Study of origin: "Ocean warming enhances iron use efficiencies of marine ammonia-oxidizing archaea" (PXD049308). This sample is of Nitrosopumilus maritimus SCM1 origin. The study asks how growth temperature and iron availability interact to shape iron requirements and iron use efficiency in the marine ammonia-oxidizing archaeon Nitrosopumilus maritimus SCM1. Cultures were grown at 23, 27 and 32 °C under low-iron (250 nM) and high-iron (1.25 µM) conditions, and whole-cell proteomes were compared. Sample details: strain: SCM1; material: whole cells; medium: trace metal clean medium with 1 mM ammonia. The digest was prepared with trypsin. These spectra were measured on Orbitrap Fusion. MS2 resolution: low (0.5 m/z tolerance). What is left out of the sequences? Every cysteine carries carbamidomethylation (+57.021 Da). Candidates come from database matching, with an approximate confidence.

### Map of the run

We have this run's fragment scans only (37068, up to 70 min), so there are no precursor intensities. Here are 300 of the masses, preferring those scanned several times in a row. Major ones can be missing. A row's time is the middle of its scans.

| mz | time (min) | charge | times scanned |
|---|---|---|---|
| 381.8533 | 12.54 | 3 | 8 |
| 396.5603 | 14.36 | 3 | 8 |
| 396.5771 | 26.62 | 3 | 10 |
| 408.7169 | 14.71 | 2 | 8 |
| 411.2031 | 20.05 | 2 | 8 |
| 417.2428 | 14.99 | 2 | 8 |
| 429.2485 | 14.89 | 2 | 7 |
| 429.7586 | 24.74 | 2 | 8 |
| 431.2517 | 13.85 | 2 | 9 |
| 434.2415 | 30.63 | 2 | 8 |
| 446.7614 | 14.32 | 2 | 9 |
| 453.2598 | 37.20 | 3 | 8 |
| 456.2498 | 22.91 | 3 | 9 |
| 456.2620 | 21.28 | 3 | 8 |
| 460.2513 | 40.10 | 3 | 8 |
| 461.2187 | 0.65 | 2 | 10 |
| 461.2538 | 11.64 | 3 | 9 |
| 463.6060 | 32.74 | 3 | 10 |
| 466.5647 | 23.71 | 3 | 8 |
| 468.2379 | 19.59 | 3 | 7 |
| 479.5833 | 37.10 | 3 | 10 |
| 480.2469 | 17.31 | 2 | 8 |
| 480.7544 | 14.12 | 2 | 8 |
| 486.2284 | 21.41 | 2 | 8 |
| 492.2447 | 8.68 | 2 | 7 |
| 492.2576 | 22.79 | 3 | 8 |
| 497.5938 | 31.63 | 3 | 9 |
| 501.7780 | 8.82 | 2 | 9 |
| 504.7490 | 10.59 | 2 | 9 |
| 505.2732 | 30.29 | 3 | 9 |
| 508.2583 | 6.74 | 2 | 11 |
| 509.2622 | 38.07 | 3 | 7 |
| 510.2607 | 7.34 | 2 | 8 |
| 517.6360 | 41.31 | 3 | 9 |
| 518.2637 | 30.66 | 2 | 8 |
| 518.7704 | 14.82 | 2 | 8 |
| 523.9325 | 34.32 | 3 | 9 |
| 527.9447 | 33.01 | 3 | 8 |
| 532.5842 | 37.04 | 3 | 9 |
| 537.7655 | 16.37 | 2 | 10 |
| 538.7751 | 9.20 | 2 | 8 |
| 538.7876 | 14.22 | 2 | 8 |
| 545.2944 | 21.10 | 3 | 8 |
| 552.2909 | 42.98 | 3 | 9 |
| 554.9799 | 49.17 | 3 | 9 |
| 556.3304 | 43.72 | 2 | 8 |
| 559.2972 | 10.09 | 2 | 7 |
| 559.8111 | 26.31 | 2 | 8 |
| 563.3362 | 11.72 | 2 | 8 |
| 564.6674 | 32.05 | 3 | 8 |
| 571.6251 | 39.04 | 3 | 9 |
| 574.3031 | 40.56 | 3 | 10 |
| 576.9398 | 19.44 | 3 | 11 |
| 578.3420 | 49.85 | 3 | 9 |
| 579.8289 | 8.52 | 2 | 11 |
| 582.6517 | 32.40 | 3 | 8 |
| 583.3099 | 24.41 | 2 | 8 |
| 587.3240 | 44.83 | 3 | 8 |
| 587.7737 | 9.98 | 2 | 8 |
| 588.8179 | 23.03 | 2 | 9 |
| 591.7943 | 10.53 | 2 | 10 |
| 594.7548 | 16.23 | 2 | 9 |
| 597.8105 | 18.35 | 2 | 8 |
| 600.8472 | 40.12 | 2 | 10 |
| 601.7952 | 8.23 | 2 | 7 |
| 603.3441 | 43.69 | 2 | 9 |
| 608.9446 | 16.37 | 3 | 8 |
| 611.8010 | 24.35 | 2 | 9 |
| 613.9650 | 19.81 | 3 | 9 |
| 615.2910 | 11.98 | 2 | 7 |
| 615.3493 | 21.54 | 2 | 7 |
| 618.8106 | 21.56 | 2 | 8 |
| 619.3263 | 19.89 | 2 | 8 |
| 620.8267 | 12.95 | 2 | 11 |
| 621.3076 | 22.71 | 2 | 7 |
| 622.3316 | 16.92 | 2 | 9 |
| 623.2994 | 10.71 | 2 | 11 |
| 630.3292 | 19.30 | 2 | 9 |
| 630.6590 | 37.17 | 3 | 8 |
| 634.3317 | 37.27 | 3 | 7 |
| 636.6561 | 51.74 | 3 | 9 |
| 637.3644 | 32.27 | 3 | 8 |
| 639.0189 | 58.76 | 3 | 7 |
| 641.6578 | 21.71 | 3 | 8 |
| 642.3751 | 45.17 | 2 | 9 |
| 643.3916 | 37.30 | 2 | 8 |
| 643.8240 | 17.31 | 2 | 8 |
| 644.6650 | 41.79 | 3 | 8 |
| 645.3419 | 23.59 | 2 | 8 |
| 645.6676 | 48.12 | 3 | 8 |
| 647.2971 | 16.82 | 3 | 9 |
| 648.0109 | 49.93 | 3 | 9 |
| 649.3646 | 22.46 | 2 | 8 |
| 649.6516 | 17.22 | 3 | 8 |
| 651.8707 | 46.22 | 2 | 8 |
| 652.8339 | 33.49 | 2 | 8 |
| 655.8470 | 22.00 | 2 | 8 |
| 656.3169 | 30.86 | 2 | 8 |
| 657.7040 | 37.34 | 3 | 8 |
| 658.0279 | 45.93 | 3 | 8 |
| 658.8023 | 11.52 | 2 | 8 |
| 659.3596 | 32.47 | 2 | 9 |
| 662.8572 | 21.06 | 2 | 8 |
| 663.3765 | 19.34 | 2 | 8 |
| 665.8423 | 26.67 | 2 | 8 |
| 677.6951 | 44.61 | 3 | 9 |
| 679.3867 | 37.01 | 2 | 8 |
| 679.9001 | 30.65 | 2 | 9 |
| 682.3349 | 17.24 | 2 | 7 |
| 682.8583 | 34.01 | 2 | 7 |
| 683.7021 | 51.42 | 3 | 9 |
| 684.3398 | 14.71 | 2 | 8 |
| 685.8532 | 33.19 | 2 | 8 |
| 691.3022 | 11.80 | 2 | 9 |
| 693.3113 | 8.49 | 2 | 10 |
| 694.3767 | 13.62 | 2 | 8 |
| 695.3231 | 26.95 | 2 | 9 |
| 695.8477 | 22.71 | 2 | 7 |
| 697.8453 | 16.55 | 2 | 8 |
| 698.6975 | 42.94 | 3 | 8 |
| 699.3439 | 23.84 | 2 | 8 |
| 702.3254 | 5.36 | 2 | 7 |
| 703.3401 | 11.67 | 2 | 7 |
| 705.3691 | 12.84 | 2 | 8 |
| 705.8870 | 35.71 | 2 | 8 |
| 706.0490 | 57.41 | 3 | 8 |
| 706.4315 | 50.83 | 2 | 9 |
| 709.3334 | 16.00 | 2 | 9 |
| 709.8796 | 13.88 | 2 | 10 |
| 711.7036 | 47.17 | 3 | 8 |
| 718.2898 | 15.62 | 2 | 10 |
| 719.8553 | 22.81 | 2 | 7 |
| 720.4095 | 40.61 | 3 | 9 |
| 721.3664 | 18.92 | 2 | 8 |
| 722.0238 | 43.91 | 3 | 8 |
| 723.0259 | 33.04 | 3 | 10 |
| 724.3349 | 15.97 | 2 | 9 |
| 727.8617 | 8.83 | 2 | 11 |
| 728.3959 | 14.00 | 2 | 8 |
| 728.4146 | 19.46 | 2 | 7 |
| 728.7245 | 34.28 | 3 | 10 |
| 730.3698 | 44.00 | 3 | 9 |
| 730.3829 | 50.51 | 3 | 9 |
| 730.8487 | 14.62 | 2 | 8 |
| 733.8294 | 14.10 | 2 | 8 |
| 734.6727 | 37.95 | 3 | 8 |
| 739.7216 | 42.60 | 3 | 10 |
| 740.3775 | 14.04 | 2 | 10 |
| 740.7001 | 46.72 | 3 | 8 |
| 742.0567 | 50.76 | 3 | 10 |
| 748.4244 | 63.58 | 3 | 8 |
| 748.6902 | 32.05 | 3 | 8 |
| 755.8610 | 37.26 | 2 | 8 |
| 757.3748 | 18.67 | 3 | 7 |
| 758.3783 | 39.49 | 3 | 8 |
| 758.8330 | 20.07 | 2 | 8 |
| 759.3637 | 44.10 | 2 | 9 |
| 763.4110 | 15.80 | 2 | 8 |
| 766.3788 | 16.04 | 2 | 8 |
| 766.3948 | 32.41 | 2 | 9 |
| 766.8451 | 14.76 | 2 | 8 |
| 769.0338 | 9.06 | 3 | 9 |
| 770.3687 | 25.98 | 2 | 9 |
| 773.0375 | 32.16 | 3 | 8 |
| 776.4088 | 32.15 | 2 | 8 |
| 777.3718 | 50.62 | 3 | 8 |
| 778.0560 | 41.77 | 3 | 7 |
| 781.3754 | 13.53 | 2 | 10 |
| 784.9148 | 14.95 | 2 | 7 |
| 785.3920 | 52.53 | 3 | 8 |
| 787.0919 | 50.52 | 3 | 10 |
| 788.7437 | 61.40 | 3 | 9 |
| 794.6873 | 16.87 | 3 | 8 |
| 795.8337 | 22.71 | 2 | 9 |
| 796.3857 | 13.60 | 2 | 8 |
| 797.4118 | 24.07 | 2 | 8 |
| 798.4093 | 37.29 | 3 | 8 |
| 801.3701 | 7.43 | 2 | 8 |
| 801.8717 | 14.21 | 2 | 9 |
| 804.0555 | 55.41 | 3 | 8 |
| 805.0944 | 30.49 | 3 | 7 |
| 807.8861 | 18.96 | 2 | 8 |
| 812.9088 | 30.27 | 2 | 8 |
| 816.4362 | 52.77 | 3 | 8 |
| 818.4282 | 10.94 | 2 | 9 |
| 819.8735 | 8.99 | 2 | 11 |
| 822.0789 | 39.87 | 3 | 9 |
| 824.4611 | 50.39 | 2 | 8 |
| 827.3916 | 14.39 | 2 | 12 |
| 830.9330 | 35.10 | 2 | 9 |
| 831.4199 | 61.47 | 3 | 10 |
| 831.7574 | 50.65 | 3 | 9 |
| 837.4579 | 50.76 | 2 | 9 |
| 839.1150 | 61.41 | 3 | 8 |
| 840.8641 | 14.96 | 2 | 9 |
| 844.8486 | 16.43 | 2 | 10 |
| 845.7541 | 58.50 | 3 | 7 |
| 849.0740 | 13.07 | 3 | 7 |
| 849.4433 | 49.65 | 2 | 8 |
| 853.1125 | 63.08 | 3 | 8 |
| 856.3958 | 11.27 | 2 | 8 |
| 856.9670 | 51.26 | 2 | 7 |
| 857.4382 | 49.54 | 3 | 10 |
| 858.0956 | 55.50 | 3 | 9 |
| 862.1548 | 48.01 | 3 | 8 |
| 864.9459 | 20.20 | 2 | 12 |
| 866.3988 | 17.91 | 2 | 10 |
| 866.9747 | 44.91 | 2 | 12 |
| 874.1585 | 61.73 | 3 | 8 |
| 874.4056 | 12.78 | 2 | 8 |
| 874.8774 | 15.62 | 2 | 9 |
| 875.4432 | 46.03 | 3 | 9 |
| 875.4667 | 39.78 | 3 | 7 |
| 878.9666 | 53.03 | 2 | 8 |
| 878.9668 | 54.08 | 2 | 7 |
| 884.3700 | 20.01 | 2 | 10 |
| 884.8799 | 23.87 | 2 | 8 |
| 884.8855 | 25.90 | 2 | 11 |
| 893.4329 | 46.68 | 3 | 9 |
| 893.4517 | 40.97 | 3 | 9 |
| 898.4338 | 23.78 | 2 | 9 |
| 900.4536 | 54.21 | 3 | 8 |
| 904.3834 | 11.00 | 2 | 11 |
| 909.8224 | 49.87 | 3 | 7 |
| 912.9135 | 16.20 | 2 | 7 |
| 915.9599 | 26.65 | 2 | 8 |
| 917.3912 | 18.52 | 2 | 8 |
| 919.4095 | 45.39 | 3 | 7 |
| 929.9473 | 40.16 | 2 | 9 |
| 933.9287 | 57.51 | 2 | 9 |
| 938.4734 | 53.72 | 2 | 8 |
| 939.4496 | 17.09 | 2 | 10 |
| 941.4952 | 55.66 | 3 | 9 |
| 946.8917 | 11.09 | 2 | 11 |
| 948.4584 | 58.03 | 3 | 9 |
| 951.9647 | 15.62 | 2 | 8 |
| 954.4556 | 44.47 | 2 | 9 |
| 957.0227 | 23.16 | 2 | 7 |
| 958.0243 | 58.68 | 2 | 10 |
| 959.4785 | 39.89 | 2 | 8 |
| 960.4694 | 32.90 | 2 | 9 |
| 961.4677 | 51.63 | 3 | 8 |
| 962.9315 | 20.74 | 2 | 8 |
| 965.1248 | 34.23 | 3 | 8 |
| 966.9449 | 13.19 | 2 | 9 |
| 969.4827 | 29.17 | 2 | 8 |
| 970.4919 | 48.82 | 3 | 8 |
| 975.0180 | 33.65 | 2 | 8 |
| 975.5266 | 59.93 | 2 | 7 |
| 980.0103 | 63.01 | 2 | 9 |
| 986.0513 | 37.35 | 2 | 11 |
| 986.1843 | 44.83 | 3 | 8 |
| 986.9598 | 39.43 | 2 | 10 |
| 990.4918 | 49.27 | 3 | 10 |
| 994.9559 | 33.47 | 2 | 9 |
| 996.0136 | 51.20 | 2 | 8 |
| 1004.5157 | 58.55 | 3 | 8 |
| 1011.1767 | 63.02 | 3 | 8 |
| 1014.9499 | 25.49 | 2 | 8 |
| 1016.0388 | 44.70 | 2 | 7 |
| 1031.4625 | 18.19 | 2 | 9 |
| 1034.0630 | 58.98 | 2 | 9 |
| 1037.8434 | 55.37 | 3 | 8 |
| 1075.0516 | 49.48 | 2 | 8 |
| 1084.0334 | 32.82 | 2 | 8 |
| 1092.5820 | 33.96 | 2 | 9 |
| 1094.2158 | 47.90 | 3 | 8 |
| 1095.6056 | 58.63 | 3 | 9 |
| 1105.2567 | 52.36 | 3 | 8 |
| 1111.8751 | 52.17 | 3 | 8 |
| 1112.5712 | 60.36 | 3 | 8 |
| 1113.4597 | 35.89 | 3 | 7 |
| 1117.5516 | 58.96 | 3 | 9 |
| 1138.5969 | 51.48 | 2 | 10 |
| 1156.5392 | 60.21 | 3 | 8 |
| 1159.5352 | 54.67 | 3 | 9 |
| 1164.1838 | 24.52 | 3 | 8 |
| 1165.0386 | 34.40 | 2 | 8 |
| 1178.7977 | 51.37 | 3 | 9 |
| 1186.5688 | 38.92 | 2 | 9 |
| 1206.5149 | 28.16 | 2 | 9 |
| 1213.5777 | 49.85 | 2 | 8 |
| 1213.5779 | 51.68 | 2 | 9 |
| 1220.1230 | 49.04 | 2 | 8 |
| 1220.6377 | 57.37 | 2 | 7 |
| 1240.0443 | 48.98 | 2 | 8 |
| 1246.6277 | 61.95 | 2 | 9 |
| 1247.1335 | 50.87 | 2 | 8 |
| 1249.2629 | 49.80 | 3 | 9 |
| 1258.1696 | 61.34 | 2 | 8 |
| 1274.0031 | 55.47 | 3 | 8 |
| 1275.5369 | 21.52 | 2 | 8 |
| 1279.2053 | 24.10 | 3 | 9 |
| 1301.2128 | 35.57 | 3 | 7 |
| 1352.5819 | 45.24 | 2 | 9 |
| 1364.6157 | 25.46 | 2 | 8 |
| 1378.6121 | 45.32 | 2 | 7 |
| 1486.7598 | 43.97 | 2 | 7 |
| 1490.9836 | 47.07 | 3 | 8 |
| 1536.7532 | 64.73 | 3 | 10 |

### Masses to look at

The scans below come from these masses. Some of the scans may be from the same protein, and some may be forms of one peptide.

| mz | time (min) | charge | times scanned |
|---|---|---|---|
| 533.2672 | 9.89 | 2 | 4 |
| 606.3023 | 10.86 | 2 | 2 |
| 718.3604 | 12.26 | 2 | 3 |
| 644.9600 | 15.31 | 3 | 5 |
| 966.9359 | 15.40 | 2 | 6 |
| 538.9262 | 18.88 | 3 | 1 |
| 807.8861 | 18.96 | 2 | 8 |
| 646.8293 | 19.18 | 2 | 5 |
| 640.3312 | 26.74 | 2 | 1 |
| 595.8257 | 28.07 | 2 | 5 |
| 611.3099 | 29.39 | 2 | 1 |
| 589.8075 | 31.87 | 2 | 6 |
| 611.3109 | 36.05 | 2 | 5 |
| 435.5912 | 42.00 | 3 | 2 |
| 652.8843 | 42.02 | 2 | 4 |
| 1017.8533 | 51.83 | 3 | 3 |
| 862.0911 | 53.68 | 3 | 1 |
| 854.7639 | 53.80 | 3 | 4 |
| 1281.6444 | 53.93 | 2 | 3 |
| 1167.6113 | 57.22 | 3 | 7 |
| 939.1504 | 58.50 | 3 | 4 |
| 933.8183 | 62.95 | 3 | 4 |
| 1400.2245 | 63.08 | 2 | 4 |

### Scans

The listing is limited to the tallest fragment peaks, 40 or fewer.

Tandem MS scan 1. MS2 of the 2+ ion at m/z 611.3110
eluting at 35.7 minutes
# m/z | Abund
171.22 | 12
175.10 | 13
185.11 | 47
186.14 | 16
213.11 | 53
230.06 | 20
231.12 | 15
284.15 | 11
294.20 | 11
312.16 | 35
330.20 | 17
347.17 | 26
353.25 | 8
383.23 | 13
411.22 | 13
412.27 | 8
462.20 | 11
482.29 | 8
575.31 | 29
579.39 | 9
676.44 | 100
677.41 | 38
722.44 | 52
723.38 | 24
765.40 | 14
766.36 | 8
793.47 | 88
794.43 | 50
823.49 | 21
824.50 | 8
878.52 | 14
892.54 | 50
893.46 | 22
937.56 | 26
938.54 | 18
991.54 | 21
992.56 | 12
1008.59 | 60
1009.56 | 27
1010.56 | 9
Ions assigned:
175.10  y1
347.17  y3
462.20  y4
575.31  y5
722.44  y6
793.47  y7
892.54  y8
991.54  y9
231.12  b2
330.20  b3
213.11  b2-18
312.16  b3-18
411.22  b4-18
482.29  b5-18
723.38  y6 iso1
794.43  y7 iso1
893.46  y8 iso1
992.56  y9 iso1
Proposed peptide: ETVVAFLDGDR
Reliability: 0.99
From: DNA primase DnaG (dnaG, A9A2F9)

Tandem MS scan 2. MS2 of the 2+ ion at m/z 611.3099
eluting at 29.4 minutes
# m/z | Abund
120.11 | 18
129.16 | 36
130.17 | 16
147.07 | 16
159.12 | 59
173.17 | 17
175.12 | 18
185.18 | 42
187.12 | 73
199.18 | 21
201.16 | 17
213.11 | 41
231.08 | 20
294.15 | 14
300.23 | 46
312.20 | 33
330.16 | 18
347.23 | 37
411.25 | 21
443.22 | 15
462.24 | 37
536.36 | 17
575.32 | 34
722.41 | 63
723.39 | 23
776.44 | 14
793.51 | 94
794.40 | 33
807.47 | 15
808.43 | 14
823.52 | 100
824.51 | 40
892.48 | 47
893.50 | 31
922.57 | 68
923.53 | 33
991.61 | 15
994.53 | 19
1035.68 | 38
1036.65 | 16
The same precursor as scan 1, but 6 min earlier. Recurring here: scan 1's y1, y3, y4, y5, y6, y7, y8 and y9.
Ions assigned:
175.12  y1
347.23  y3
462.24  y4
575.32  y5
722.41  y6
793.51  y7
892.48  y8
991.61  y9
231.08  b2
330.16  b3
776.44  y7-17
213.11  b2-18
312.20  b3-18
411.25  b4-18
120.11  imm. F
723.39  y6 iso1
794.40  y7 iso1
893.50  y8 iso1
Proposed peptide: ETVVAFLDGDR
Reliability: 0.99
From: DNA primase DnaG (dnaG, A9A2F9)

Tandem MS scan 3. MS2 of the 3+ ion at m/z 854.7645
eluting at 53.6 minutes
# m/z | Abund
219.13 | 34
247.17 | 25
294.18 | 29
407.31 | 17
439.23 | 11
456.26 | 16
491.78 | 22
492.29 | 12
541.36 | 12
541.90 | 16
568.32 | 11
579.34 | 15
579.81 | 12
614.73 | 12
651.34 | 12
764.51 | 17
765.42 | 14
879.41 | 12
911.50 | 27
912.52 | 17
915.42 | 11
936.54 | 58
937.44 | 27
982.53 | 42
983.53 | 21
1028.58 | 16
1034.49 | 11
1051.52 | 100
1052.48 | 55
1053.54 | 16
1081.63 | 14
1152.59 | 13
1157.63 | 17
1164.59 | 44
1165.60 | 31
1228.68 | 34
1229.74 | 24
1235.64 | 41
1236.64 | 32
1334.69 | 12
Ions assigned:
294.18  y2
407.31  y3
764.51  y6
879.41  y7
936.54  y8
1051.52  y9
1164.59  y10
1235.64  y11
1334.69  y12
247.17  b2
915.42  b8
1028.58  b9
1157.63  b10
579.34  b10(2+)
1228.68  b11
614.73  b11(2+)
1034.49  y9-17
219.13  a2
937.44  y8 iso1
1052.48  y9 iso1
1165.60  y10 iso1
1229.74  b11 iso1
1236.64  y11 iso1
Proposed peptide: VFPNLNETLEAVALDGDNNEIFK
Reliability: 0.99
From: DNA primase DnaG (dnaG, A9A2F9)

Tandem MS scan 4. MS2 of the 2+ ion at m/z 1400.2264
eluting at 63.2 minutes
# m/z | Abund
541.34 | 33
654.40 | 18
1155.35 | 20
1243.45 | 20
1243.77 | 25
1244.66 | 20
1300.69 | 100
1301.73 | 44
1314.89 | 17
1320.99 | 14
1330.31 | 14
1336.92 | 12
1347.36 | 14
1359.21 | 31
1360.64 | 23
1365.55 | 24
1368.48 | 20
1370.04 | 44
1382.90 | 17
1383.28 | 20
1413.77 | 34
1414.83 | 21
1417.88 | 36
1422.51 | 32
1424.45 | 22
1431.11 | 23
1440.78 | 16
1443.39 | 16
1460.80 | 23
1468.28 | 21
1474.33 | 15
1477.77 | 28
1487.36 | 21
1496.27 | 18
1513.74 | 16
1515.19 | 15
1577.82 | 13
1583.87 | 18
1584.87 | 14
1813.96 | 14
Ions assigned:
1243.77  y10
1300.69  y11
1413.77  y12
1583.87  y14
1813.96  y16
541.34  b6
654.40  b7
1244.66  y10 iso1
1301.73  y11 iso1
1414.83  y12 iso1
1584.87  y14 iso1
Proposed peptide: ADIIGAIFGQTEGLLGPEMNLNELQR
Reliability: 0.90
From: DNA primase DnaG (dnaG, A9A2F9)

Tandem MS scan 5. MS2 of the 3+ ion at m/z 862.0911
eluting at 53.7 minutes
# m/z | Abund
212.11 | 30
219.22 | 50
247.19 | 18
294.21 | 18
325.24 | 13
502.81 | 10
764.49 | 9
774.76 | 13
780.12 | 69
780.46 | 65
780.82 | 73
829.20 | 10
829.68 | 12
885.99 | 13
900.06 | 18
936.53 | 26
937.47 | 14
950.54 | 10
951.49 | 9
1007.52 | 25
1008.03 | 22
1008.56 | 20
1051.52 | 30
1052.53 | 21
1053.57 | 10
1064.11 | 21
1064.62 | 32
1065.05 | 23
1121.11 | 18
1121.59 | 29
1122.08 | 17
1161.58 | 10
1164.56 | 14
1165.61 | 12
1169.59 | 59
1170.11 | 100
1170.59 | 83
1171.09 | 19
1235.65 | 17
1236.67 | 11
Against scan 3, the neutral mass is about 21.98 Da heavier. Shared peaks include scan 3's b2, y2, y6, y8, y9, y10 and y11.
Ions assigned:
294.21  y2
764.49  y6
936.53  y8
1051.52  y9
1164.56  y10
1235.65  y11
885.99  y16(2+)
950.54  y17(2+)
1007.52  y18(2+)
1064.11  y19(2+)
1121.11  y20(2+)
1169.59  y21(2+)
247.19  b2
1161.58  b10-18
219.22  a2
937.47  y8 iso1
1052.53  y9 iso1
1165.61  y10 iso1
1236.67  y11 iso1
Proposed peptide: VFPNLNETLEAVALDGDNNEIFK with a sodium ion in place of a proton (+21.982 Da); the site is not settled
Reliability: 0.90
From: DNA primase DnaG (dnaG, A9A2F9)

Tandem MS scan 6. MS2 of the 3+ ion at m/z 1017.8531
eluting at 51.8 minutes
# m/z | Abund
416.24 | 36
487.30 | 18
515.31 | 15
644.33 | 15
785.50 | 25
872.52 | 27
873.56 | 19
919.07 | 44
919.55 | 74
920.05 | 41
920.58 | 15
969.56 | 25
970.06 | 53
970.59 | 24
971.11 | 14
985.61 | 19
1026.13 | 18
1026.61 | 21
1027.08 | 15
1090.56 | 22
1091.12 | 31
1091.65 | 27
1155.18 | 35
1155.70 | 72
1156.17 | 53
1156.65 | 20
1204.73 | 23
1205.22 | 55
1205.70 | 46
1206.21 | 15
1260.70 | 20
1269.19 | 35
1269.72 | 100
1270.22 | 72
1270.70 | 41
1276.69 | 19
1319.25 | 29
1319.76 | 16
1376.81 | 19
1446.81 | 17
Ions assigned:
785.50  y7
985.61  y9
919.07  y16(2+)
969.56  y17(2+)
1026.13  y18(2+)
1155.18  y20(2+)
1204.73  y21(2+)
1269.19  y22(2+)
416.24  b4
515.31  b5
644.33  b6
487.30  a5
872.52  y8 or b8
1090.56  b19(2+) or y19(2+)
Proposed peptide: ADNDVEVEELTPQRIDEILSPVAEEIK
Reliability: 0.90
From: DNA primase DnaG (dnaG, A9A2F9)

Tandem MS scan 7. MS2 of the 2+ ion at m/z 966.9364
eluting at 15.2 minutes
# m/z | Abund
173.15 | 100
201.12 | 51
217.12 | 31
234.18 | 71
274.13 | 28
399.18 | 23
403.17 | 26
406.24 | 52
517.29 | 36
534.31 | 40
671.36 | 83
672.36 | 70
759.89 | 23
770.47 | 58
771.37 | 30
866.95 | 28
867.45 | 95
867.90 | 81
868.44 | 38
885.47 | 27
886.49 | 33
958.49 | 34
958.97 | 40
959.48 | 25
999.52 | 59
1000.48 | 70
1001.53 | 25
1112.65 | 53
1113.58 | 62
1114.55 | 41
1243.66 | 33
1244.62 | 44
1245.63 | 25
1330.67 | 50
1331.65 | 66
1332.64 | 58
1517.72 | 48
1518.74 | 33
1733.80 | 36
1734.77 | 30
Ions assigned:
234.18  y2
406.24  y4
534.31  y5
671.36  y6
770.47  y7
885.47  y8
999.52  y9
1112.65  y10
1243.66  y11
1330.67  y12
866.95  y16(2+)
201.12  b2
517.29  y5-17
399.18  b4-18
1244.62  b12-18
173.15  a2
771.37  y7 iso1
Proposed peptide: TVSEGESMLNDVHQGDSK
Reliability: 0.99
From: DNA primase DnaG (dnaG, A9A2F9)

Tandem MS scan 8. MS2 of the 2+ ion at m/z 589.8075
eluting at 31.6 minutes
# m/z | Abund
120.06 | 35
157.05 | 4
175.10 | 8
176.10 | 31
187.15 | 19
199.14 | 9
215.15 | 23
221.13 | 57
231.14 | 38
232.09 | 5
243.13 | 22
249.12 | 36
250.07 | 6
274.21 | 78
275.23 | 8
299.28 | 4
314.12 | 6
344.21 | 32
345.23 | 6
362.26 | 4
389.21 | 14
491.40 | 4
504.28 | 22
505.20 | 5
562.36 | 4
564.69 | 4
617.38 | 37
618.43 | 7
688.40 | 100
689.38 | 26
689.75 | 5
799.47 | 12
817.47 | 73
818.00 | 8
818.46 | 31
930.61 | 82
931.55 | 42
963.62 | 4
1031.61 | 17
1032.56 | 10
Ions assigned:
175.10  y1
274.21  y2
389.21  y3
504.28  y4
617.38  y5
688.40  y6
817.47  y7
930.61  y8
1031.61  y9
249.12  b2
362.26  b3
491.40  b4
562.36  b5
157.05  y1-18
799.47  y7-18
231.14  b2-18
344.21  b3-18
221.13  a2
505.20  y4 iso1
618.43  y5 iso1
689.38  y6 iso1
931.55  y8 iso1
1032.56  y9 iso1
Proposed peptide: FTLEAIDDVR
Reliability: 0.99
From: DNA primase DnaG (dnaG, A9A2F9)

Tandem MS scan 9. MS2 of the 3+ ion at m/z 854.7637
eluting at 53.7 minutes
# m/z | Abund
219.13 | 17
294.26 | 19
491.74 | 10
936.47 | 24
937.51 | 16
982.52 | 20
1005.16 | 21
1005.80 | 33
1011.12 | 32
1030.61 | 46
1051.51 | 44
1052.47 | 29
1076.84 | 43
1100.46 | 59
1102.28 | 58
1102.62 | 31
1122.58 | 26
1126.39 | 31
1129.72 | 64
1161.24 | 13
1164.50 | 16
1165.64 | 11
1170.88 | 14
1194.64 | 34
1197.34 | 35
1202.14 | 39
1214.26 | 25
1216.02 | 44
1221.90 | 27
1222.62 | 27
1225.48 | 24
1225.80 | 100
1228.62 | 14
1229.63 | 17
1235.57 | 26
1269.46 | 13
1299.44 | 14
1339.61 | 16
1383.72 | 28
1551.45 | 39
The same precursor as scan 3 and at about the same time. Shared peaks include scan 3's b11, y2, y8, y9, y10 and y11.
Ions assigned:
294.26  y2
936.47  y8
1051.51  y9
1164.50  y10
1235.57  y11
1228.62  b11
1005.16  b19-18(2+)
1126.39  b21-18(2+)
219.13  a2
937.51  y8 iso1
1052.47  y9 iso1
1165.64  y10 iso1
Proposed peptide: VFPNLNETLEAVALDGDNNEIFK
Reliability: 0.90
From: DNA primase DnaG (dnaG, A9A2F9)

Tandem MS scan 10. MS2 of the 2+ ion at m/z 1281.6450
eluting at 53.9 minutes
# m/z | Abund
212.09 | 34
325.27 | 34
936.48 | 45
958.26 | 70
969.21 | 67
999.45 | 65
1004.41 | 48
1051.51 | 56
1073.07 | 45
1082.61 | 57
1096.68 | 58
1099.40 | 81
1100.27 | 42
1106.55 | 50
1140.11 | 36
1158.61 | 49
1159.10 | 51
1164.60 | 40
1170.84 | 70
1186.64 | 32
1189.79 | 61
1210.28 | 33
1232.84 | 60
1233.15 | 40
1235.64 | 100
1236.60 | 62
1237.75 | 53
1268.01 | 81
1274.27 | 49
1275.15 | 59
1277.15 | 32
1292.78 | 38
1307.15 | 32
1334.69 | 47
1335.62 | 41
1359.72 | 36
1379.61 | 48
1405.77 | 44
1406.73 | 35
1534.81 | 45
Same neutral mass as scan 3, at another charge and at about the same time. Shared peaks include scan 3's y8, y9, y10, y11 and y12.
Ions assigned:
936.48  y8
1051.51  y9
1164.60  y10
1235.64  y11
1334.69  y12
1405.77  y13
1534.81  y14
1158.61  y21(2+)
1236.60  y11 iso1
1335.62  y12 iso1
1406.73  y13 iso1
Proposed peptide: VFPNLNETLEAVALDGDNNEIFK
Reliability: 0.90
From: DNA primase DnaG (dnaG, A9A2F9)

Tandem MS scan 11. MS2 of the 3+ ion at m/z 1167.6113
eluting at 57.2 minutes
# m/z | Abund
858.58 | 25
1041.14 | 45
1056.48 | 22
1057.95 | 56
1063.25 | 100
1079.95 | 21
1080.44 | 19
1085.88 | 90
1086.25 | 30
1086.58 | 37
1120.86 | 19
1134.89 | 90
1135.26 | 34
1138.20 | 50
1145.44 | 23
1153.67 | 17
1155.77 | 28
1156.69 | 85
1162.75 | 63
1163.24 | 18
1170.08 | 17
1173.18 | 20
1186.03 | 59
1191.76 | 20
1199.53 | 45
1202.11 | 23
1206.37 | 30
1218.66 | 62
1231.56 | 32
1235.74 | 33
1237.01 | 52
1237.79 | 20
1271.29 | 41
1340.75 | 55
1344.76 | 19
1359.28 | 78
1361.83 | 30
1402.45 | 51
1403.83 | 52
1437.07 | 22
Ions assigned:
858.58  y8
1237.01  y23(2+)
1135.26  b21(2+)
1085.88  y10 or y30(3+)
Proposed peptide: VFPNLNETLEAVALDGDNNEIFKVPISEVVSK
Reliability: 0.60
From: DNA primase DnaG (dnaG, A9A2F9), if the peptide is right

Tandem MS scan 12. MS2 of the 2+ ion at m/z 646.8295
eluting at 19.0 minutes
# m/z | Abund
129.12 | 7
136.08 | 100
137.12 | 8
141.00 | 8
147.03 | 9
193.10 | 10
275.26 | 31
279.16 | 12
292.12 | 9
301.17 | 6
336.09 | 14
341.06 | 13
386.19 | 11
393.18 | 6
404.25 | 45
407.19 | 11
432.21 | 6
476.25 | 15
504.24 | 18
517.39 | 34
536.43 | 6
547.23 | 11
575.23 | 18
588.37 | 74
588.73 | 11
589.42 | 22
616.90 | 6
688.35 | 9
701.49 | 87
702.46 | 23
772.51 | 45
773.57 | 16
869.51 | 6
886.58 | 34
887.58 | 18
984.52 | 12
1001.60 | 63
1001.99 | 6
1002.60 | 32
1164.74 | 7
Ions assigned:
147.03  y1
275.26  y3
404.25  y4
517.39  y5
588.37  y6
701.49  y7
772.51  y8
886.58  y9
1001.60  y10
1164.74  y11
292.12  b3
407.19  b4
386.19  y4-18
869.51  y9-17
984.52  y10-17
504.24  b5-17
575.23  b6-17
688.35  b7-17
136.08  imm. Y
702.46  y7 iso1
773.57  y8 iso1
887.58  y9 iso1
Proposed peptide: AGYDNALAIEGAK
Reliability: 0.99
From: DNA primase DnaG (dnaG, A9A2F9)

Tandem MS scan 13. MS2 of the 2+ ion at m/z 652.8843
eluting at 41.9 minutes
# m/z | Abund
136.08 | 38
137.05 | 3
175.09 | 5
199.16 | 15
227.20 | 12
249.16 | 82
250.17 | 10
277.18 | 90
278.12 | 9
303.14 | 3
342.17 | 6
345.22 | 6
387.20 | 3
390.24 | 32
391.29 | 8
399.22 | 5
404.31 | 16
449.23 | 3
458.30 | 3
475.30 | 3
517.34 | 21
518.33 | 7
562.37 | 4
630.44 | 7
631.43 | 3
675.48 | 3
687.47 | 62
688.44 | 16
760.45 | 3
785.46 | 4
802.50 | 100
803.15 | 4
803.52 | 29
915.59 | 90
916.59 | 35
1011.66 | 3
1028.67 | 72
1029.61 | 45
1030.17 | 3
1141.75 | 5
Ions assigned:
175.09  y1
303.14  y2
404.31  y3
517.34  y4
630.44  y5
687.47  y6
802.50  y7
915.59  y8
458.30  y8(2+)
1028.67  y9
1141.75  y10
277.18  b2
390.24  b3
675.48  b6
387.20  y3-17
785.46  y7-17
1011.66  y9-17
562.37  y10-18(2+)
249.16  a2
475.30  a4
760.45  a7
391.29  b3 iso1
518.33  y4 iso1
631.43  y5 iso1
688.44  y6 iso1
916.59  y8 iso1
1029.61  y9 iso1
Proposed peptide: YLLLDGIITQR
Reliability: 0.99
From: DNA primase DnaG (dnaG, A9A2F9)

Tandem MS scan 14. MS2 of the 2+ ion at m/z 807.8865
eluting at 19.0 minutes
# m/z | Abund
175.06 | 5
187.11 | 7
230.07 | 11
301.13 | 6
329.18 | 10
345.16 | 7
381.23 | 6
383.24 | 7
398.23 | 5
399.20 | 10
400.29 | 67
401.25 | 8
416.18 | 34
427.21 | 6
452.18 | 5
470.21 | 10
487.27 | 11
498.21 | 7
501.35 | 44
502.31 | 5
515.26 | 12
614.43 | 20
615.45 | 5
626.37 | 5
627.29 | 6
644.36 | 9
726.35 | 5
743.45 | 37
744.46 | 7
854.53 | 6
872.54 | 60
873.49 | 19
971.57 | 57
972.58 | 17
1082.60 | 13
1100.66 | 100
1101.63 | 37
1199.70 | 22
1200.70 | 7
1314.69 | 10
Against scan 6, the neutral mass is about 1436.78 Da lighter. The peaks in common include that scan's b4, b5 and b6.
Ions assigned:
175.06  y1
400.29  y3
501.35  y4
614.43  y5
743.45  y6
872.54  y7
971.57  y8
1100.66  y9
1199.70  y10
1314.69  y11
187.11  b2
301.13  b3
416.18  b4
515.26  b5
644.36  b6
383.24  y3-17
1082.60  y9-18
398.23  b4-18
399.20  b4-17
498.21  b5-17
626.37  b6-18
627.29  b6-17
487.27  a5
401.25  y3 iso1
502.31  y4 iso1
615.45  y5 iso1
744.46  y6 iso1
873.49  y7 iso1
972.58  y8 iso1
1101.63  y9 iso1
1200.70  y10 iso1
Proposed peptide: ADNDVEVEELTPQR
Reliability: 0.99
From: DNA primase DnaG (dnaG, A9A2F9)

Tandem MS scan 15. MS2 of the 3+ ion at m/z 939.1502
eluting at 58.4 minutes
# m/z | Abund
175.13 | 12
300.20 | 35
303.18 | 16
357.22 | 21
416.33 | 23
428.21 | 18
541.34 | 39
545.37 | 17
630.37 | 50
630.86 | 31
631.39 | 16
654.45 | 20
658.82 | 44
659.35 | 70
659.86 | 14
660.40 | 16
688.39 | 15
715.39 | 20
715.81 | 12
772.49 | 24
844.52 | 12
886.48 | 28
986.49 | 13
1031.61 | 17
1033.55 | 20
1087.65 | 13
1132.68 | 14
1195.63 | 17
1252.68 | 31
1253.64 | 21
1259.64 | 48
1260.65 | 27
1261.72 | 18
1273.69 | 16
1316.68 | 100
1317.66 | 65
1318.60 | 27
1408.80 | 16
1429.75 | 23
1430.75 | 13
Compared with scan 4, this peptide measures about 15.99 Da heavier. Shared peaks include scan 4's b6 and b7. Moved by the same mass: scan 4's y10 to 1259.64, y11 to 1316.68, y12 to 1429.75.
Ions assigned:
175.13  y1
303.18  y2
416.33  y3
545.37  y4
659.35  y5
772.49  y6
886.48  y7
1033.55  y8
1259.64  y10
630.37  y10(2+)
1316.68  y11
658.82  y11(2+)
1429.75  y12
715.39  y12(2+)
300.20  b3
541.34  b6
654.45  b7
986.49  b10
1087.65  b11
1273.69  b13
1260.65  y10 iso1
1317.66  y11 iso1
1430.75  y12 iso1
Proposed peptide: ADIIGAIFGQTEGLLGPEM[Oxidation]NLNELQR
Reliability: 0.99
From: DNA primase DnaG (dnaG, A9A2F9)

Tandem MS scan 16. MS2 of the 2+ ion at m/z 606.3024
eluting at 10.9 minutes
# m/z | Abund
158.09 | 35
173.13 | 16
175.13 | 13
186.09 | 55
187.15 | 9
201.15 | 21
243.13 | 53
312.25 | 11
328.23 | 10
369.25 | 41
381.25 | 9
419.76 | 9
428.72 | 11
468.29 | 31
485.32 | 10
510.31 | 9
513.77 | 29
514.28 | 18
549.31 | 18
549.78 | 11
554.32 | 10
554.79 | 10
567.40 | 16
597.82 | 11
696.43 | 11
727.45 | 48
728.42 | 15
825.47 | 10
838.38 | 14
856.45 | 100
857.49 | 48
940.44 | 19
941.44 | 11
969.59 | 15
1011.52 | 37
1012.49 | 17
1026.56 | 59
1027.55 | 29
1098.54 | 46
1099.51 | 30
Ions assigned:
175.13  y1
312.25  y2
369.25  y3
468.29  y4
567.40  y5
727.45  y6
856.45  y7
428.72  y7(2+)
969.59  y8
1026.56  y9
513.77  y9(2+)
549.31  y10(2+)
186.09  b2
243.13  b3
485.32  b5
838.38  y7-18
419.76  y7-18(2+)
825.47  b8-18
158.09  a2
328.23  a4
728.42  y6 iso1
857.49  y7 iso1
1027.55  y9 iso1
Proposed peptide: NAGIECVVGHR
Reliability: 0.99
From: DNA primase DnaG (dnaG, A9A2F9)

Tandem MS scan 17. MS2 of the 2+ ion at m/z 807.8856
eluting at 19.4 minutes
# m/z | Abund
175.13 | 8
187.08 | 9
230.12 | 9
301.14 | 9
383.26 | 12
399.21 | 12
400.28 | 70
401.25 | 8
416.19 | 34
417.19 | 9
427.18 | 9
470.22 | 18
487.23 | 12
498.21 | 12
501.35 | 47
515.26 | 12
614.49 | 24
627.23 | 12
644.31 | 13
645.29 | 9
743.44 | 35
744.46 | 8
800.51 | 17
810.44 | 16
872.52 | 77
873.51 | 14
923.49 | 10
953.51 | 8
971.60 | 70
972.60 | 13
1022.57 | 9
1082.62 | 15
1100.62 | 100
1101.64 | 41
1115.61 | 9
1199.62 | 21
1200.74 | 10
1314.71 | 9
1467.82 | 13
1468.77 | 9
Same precursor as scan 14 and at about the same time. The peaks in common include that scan's y4, y5, y6, y7, y8, y9, y10 and y11.
Ions assigned:
175.13  y1
400.28  y3
501.35  y4
614.49  y5
743.44  y6
872.52  y7
971.60  y8
1100.62  y9
1199.62  y10
1314.71  y11
187.08  b2
301.14  b3
416.19  b4
515.26  b5
644.31  b6
383.26  y3-17
953.51  y8-18
1082.62  y9-18
399.21  b4-17
498.21  b5-17
627.23  b6-17
487.23  a5
401.25  y3 iso1
417.19  b4 iso1
744.46  y6 iso1
873.51  y7 iso1
972.60  y8 iso1
1101.64  y9 iso1
1200.74  y10 iso1
Proposed peptide: ADNDVEVEELTPQR
Reliability: 0.99
From: DNA primase DnaG (dnaG, A9A2F9)

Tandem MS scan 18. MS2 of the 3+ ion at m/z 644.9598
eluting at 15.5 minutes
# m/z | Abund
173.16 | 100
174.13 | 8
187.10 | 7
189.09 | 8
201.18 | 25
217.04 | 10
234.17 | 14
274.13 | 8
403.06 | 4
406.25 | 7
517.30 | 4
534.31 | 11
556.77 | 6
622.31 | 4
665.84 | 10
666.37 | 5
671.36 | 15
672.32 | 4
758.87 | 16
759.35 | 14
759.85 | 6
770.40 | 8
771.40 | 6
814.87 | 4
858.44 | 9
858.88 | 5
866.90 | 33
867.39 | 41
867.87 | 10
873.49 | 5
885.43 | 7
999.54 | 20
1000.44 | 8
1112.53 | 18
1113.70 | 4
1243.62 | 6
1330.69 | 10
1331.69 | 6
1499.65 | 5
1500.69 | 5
The same neutral mass as scan 7, at another charge and at about the same time. Shared peaks include that scan's y6, y7, y8, y9, y10, y11, y12 and y16(2+).
Ions assigned:
234.17  y2
406.25  y4
534.31  y5
671.36  y6
770.40  y7
885.43  y8
999.54  y9
1112.53  y10
556.77  y10(2+)
1243.62  y11
622.31  y11(2+)
1330.69  y12
665.84  y12(2+)
758.87  y14(2+)
866.90  y16(2+)
201.18  b2
517.30  y5-17
1499.65  y14-17
173.16  a2
1000.44  y9 iso1
1113.70  y10 iso1
1331.69  y12 iso1
1500.69  y14-17 iso1
Proposed peptide: TVSEGESMLNDVHQGDSK
Reliability: 0.99
From: DNA primase DnaG (dnaG, A9A2F9)

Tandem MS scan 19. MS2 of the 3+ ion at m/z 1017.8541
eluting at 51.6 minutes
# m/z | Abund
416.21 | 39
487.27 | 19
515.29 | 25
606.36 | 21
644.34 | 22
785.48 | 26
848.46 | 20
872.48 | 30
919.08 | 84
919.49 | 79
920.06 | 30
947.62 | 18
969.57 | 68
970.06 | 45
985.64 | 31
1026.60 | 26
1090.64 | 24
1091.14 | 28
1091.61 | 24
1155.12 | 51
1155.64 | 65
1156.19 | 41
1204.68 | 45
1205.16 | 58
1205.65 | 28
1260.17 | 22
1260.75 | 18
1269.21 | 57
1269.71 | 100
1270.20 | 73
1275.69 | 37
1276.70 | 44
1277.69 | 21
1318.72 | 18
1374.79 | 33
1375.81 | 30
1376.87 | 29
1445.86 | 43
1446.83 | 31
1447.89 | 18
The same precursor as scan 6 and at about the same time. Recurring here: scan 6's b6, y7, y9, y16(2+), y17(2+), y20(2+), y21(2+) and y22(2+).
Ions assigned:
785.48  y7
985.64  y9
919.08  y16(2+)
969.57  y17(2+)
1155.12  y20(2+)
1204.68  y21(2+)
1269.21  y22(2+)
1318.72  y23(2+)
416.21  b4
515.29  b5
644.34  b6
1260.17  y22-18(2+)
487.27  a5
872.48  y8 or b8
1090.64  b19(2+) or y19(2+)
Proposed peptide: ADNDVEVEELTPQRIDEILSPVAEEIK
Reliability: 0.90
From: DNA primase DnaG (dnaG, A9A2F9)

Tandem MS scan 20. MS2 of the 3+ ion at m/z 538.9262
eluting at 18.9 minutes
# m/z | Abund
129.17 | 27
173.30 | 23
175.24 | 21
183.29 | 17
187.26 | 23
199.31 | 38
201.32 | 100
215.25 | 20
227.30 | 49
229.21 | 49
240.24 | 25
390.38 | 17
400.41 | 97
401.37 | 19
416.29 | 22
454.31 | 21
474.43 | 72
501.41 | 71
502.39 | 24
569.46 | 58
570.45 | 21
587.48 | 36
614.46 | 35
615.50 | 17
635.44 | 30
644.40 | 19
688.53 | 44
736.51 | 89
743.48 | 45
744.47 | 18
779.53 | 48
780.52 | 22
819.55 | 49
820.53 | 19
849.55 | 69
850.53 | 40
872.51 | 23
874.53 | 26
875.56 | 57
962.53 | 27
The same neutral mass as scan 17, at another charge and at about the same time. Shared peaks include scan 17's b2, b4, b6, y1, y3, y4 and y5.
Ions assigned:
175.24  y1
400.41  y3
501.41  y4
614.46  y5
187.26  b2
416.29  b4
644.40  b6
743.48  y6 or b7
872.51  b8 or y7
401.37  y3 iso1
502.39  y4 iso1
615.50  y5 iso1
Proposed peptide: ADNDVEVEELTPQR
Reliability: 0.99
From: DNA primase DnaG (dnaG, A9A2F9)

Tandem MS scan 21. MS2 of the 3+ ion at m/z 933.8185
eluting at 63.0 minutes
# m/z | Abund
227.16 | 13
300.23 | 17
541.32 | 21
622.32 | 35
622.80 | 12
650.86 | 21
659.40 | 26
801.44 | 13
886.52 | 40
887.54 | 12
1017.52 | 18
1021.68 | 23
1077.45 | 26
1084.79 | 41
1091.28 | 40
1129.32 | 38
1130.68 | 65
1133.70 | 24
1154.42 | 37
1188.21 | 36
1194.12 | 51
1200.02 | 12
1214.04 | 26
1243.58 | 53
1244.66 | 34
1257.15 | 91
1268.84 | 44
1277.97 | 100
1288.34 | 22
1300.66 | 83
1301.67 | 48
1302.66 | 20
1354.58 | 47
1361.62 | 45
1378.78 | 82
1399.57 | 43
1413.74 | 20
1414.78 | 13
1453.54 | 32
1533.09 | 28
The same neutral mass as scan 4, at another charge and at about the same time. The peaks in common include that scan's b6, y10, y11 and y12.
Ions assigned:
659.40  y5
886.52  y7
1017.52  y8
1243.58  y10
622.32  y10(2+)
1300.66  y11
650.86  y11(2+)
1413.74  y12
1194.12  y22(2+)
300.23  b3
541.32  b6
801.44  b8
887.54  y7 iso1
1244.66  y10 iso1
1301.67  y11 iso1
1414.78  y12 iso1
Proposed peptide: ADIIGAIFGQTEGLLGPEMNLNELQR
Reliability: 0.90
From: DNA primase DnaG (dnaG, A9A2F9)

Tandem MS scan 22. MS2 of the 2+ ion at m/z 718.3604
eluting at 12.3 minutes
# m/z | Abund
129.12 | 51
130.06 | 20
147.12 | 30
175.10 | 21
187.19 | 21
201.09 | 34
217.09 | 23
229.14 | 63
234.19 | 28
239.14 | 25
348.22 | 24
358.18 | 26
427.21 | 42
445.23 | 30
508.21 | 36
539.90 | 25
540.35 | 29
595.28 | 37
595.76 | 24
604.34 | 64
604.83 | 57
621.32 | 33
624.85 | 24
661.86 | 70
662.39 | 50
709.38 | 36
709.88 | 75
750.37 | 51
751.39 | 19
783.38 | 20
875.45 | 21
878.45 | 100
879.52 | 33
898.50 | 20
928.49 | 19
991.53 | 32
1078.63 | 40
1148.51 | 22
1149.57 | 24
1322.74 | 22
Ions assigned:
147.12  y1
234.19  y2
348.22  y3
508.21  y4
621.32  y5
750.37  y6
878.45  y7
991.53  y8
1078.63  y9
539.90  y9(2+)
1322.74  y11
661.86  y11(2+)
229.14  b2
358.18  b3
445.23  b4
928.49  b8
129.12  y1-18
217.09  y2-17
427.21  b4-18
540.35  b5-18
201.09  a2
604.34  y10(2+) or y5-17
709.38  prec-18(2+)
751.39  y6 iso1
879.52  y7 iso1
Proposed peptide: IDESIKELCNSK
Reliability: 0.99
From: DNA primase DnaG (dnaG, A9A2F9)

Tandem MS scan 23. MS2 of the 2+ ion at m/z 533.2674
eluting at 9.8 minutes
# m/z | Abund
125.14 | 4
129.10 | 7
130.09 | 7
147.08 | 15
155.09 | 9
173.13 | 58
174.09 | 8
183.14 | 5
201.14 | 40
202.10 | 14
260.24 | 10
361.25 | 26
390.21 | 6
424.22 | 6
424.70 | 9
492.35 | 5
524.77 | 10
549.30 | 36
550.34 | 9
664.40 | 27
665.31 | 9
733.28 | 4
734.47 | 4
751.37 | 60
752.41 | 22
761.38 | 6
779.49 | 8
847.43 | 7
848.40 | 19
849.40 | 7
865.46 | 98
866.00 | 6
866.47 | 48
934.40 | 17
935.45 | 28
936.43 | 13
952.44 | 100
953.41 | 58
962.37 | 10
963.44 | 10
Ions assigned:
147.08  y1
260.24  y2
361.25  y3
492.35  y4
549.30  y5
664.40  y6
751.37  y7
865.46  y8
952.44  y9
201.14  b2
129.10  y1-18
130.09  y1-17
733.28  y7-18
847.43  y8-18
848.40  y8-17
424.22  y8-18(2+)
934.40  y9-18
935.45  y9-17
183.14  b2-18
173.13  a2
550.34  y5 iso1
665.31  y6 iso1
752.41  y7 iso1
849.40  y8-17 iso1
936.43  y9-17 iso1
953.41  y9 iso1
Proposed peptide: LSNSDGMTLK
Reliability: 0.99
From: DNA primase DnaG (dnaG, A9A2F9)

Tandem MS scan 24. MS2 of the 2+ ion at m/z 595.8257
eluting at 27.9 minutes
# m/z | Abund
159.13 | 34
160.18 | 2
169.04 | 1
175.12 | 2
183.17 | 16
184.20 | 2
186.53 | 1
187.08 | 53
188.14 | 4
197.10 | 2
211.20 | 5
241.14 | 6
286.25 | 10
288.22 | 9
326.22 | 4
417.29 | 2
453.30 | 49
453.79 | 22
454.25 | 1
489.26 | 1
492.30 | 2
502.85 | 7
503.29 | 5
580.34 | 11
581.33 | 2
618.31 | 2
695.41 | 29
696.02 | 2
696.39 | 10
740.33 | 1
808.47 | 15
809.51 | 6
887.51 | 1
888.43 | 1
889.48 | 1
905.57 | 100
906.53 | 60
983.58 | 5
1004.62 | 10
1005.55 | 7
Ions assigned:
175.12  y1
288.22  y2
417.29  y3
580.34  y4
695.41  y5
808.47  y6
905.57  y7
453.30  y7(2+)
1004.62  y8
502.85  y8(2+)
187.08  b2
286.25  b3
887.51  y7-18
159.13  a2
581.33  y4 iso1
809.51  y6 iso1
906.53  y7 iso1
1005.55  y8 iso1
Proposed peptide: SVVPIDYELR
Reliability: 0.99
From: DNA primase DnaG (dnaG, A9A2F9)

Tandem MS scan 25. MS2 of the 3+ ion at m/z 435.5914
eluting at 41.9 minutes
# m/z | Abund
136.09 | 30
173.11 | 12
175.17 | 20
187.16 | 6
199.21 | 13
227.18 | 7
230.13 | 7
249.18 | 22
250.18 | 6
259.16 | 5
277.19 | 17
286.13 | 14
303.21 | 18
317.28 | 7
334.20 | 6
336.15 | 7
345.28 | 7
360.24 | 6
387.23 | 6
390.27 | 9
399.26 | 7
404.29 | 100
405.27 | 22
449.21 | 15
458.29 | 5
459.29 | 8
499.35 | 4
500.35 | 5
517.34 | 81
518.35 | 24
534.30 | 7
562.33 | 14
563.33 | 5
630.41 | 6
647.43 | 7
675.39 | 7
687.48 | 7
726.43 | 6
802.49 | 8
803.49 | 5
Same neutral mass as scan 13, at another charge and at about the same time. Shared peaks include that scan's y1, y2, y3, y4, y5, y6, y7 and y8(2+).
Ions assigned:
175.17  y1
303.21  y2
404.29  y3
517.34  y4
630.41  y5
687.48  y6
802.49  y7
458.29  y8(2+)
277.19  b2
390.27  b3
675.39  b6
286.13  y2-17
387.23  y3-17
499.35  y4-18
500.35  y4-17
449.21  y8-18(2+)
562.33  y10-18(2+)
249.18  a2
136.09  imm. Y
405.27  y3 iso1
518.35  y4 iso1
803.49  y7 iso1
Proposed peptide: YLLLDGIITQR
Reliability: 0.99
From: DNA primase DnaG (dnaG, A9A2F9)

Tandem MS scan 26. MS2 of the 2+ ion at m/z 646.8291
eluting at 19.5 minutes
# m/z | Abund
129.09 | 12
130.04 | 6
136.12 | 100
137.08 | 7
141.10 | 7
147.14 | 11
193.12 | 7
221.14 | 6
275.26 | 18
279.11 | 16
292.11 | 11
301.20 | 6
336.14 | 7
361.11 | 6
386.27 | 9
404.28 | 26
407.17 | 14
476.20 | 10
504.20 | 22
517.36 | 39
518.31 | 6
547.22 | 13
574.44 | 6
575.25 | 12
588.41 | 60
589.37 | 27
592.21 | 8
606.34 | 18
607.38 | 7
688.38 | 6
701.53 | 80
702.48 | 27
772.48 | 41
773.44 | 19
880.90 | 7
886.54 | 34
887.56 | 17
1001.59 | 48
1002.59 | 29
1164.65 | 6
Same precursor as scan 12 and at about the same time. Shared peaks include that scan's y4, y5, y6, y7, y8, y9, y10 and y11.
Ions assigned:
147.14  y1
275.26  y3
404.28  y4
517.36  y5
588.41  y6
701.53  y7
772.48  y8
886.54  y9
1001.59  y10
1164.65  y11
129.09  b2
292.11  b3
407.17  b4
592.21  b6
386.27  y4-18
504.20  b5-17
575.25  b6-17
688.38  b7-17
136.12  imm. Y
518.31  y5 iso1
589.37  y6 iso1
702.48  y7 iso1
773.44  y8 iso1
887.56  y9 iso1
1002.59  y10 iso1
Proposed peptide: AGYDNALAIEGAK
Reliability: 0.99
From: DNA primase DnaG (dnaG, A9A2F9)

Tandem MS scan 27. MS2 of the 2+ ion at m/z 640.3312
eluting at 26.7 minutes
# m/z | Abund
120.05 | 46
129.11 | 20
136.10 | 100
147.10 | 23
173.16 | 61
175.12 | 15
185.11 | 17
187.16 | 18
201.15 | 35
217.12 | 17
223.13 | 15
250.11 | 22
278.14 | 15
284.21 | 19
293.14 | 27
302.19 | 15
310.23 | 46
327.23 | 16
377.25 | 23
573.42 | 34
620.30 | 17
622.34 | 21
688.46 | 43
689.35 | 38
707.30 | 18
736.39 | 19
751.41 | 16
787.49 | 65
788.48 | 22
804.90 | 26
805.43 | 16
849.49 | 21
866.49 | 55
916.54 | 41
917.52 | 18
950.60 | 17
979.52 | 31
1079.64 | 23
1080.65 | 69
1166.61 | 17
Ions assigned:
175.12  y1
573.42  y5
688.46  y6
787.49  y7
916.54  y8
1079.64  y9
1166.61  y10
201.15  b2
707.30  b6
173.16  a2
736.39  a7
849.49  a8
136.10  imm. Y
788.48  y7 iso1
917.52  y8 iso1
Proposed peptide: LSYEVDGLVER
Reliability: 0.99
From: DNA primase DnaG (dnaG, A9A2F9)

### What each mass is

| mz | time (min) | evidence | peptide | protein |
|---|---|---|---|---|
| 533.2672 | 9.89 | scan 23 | LSNSDGMTLK | dnaG |
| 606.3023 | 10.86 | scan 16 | NAGIECVVGHR | dnaG |
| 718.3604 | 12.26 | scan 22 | IDESIKELCNSK | dnaG |
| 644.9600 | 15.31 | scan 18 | TVSEGESMLNDVHQGDSK | dnaG |
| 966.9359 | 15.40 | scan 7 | TVSEGESMLNDVHQGDSK | dnaG |
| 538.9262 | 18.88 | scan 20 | ADNDVEVEELTPQR | dnaG |
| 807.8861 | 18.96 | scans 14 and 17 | ADNDVEVEELTPQR | dnaG |
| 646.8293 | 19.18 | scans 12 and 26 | AGYDNALAIEGAK | dnaG |
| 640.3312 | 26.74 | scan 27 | LSYEVDGLVER | dnaG |
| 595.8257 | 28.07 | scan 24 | SVVPIDYELR | dnaG |
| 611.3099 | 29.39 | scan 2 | ETVVAFLDGDR | dnaG |
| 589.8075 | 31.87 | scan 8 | FTLEAIDDVR | dnaG |
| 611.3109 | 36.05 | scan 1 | ETVVAFLDGDR | dnaG |
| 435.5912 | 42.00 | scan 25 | YLLLDGIITQR | dnaG |
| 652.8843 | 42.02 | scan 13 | YLLLDGIITQR | dnaG |
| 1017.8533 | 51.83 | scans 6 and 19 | ADNDVEVEELTPQRIDEILSPVAEEIK | dnaG |
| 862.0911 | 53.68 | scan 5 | VFPNLNETLEAVALDGDNNEIFK with a sodium ion in place of a proton (+21.982 Da) (unlocalised) | dnaG |
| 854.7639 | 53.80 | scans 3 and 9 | VFPNLNETLEAVALDGDNNEIFK | dnaG |
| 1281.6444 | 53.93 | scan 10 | VFPNLNETLEAVALDGDNNEIFK | dnaG |
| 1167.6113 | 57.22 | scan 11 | VFPNLNETLEAVALDGDNNEIFKVPISEVVSK (uncertain) | dnaG, if the peptide is right |
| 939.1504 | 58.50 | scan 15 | ADIIGAIFGQTEGLLGPEM[Oxidation]NLNELQR | dnaG |
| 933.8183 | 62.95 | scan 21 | ADIIGAIFGQTEGLLGPEMNLNELQR | dnaG |
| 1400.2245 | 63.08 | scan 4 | ADIIGAIFGQTEGLLGPEMNLNELQR | dnaG |

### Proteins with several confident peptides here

- Scans 1, 2, 3, 4, 5, 6, 7, 8, 9, 10, 12, 13, 14, 15, 16, 17, 18, 19, 20, 21, 22, 23, 24, 25, 26 and 27: 14 peptides of DNA primase DnaG (dnaG, A9A2F9). These scans cover residues 13-49, 102-111, 133-150, 187-222, 233-269, 292-314, 332-342, 349-359 and 363-372 of its 380 residues. Scan 11 may belong here too.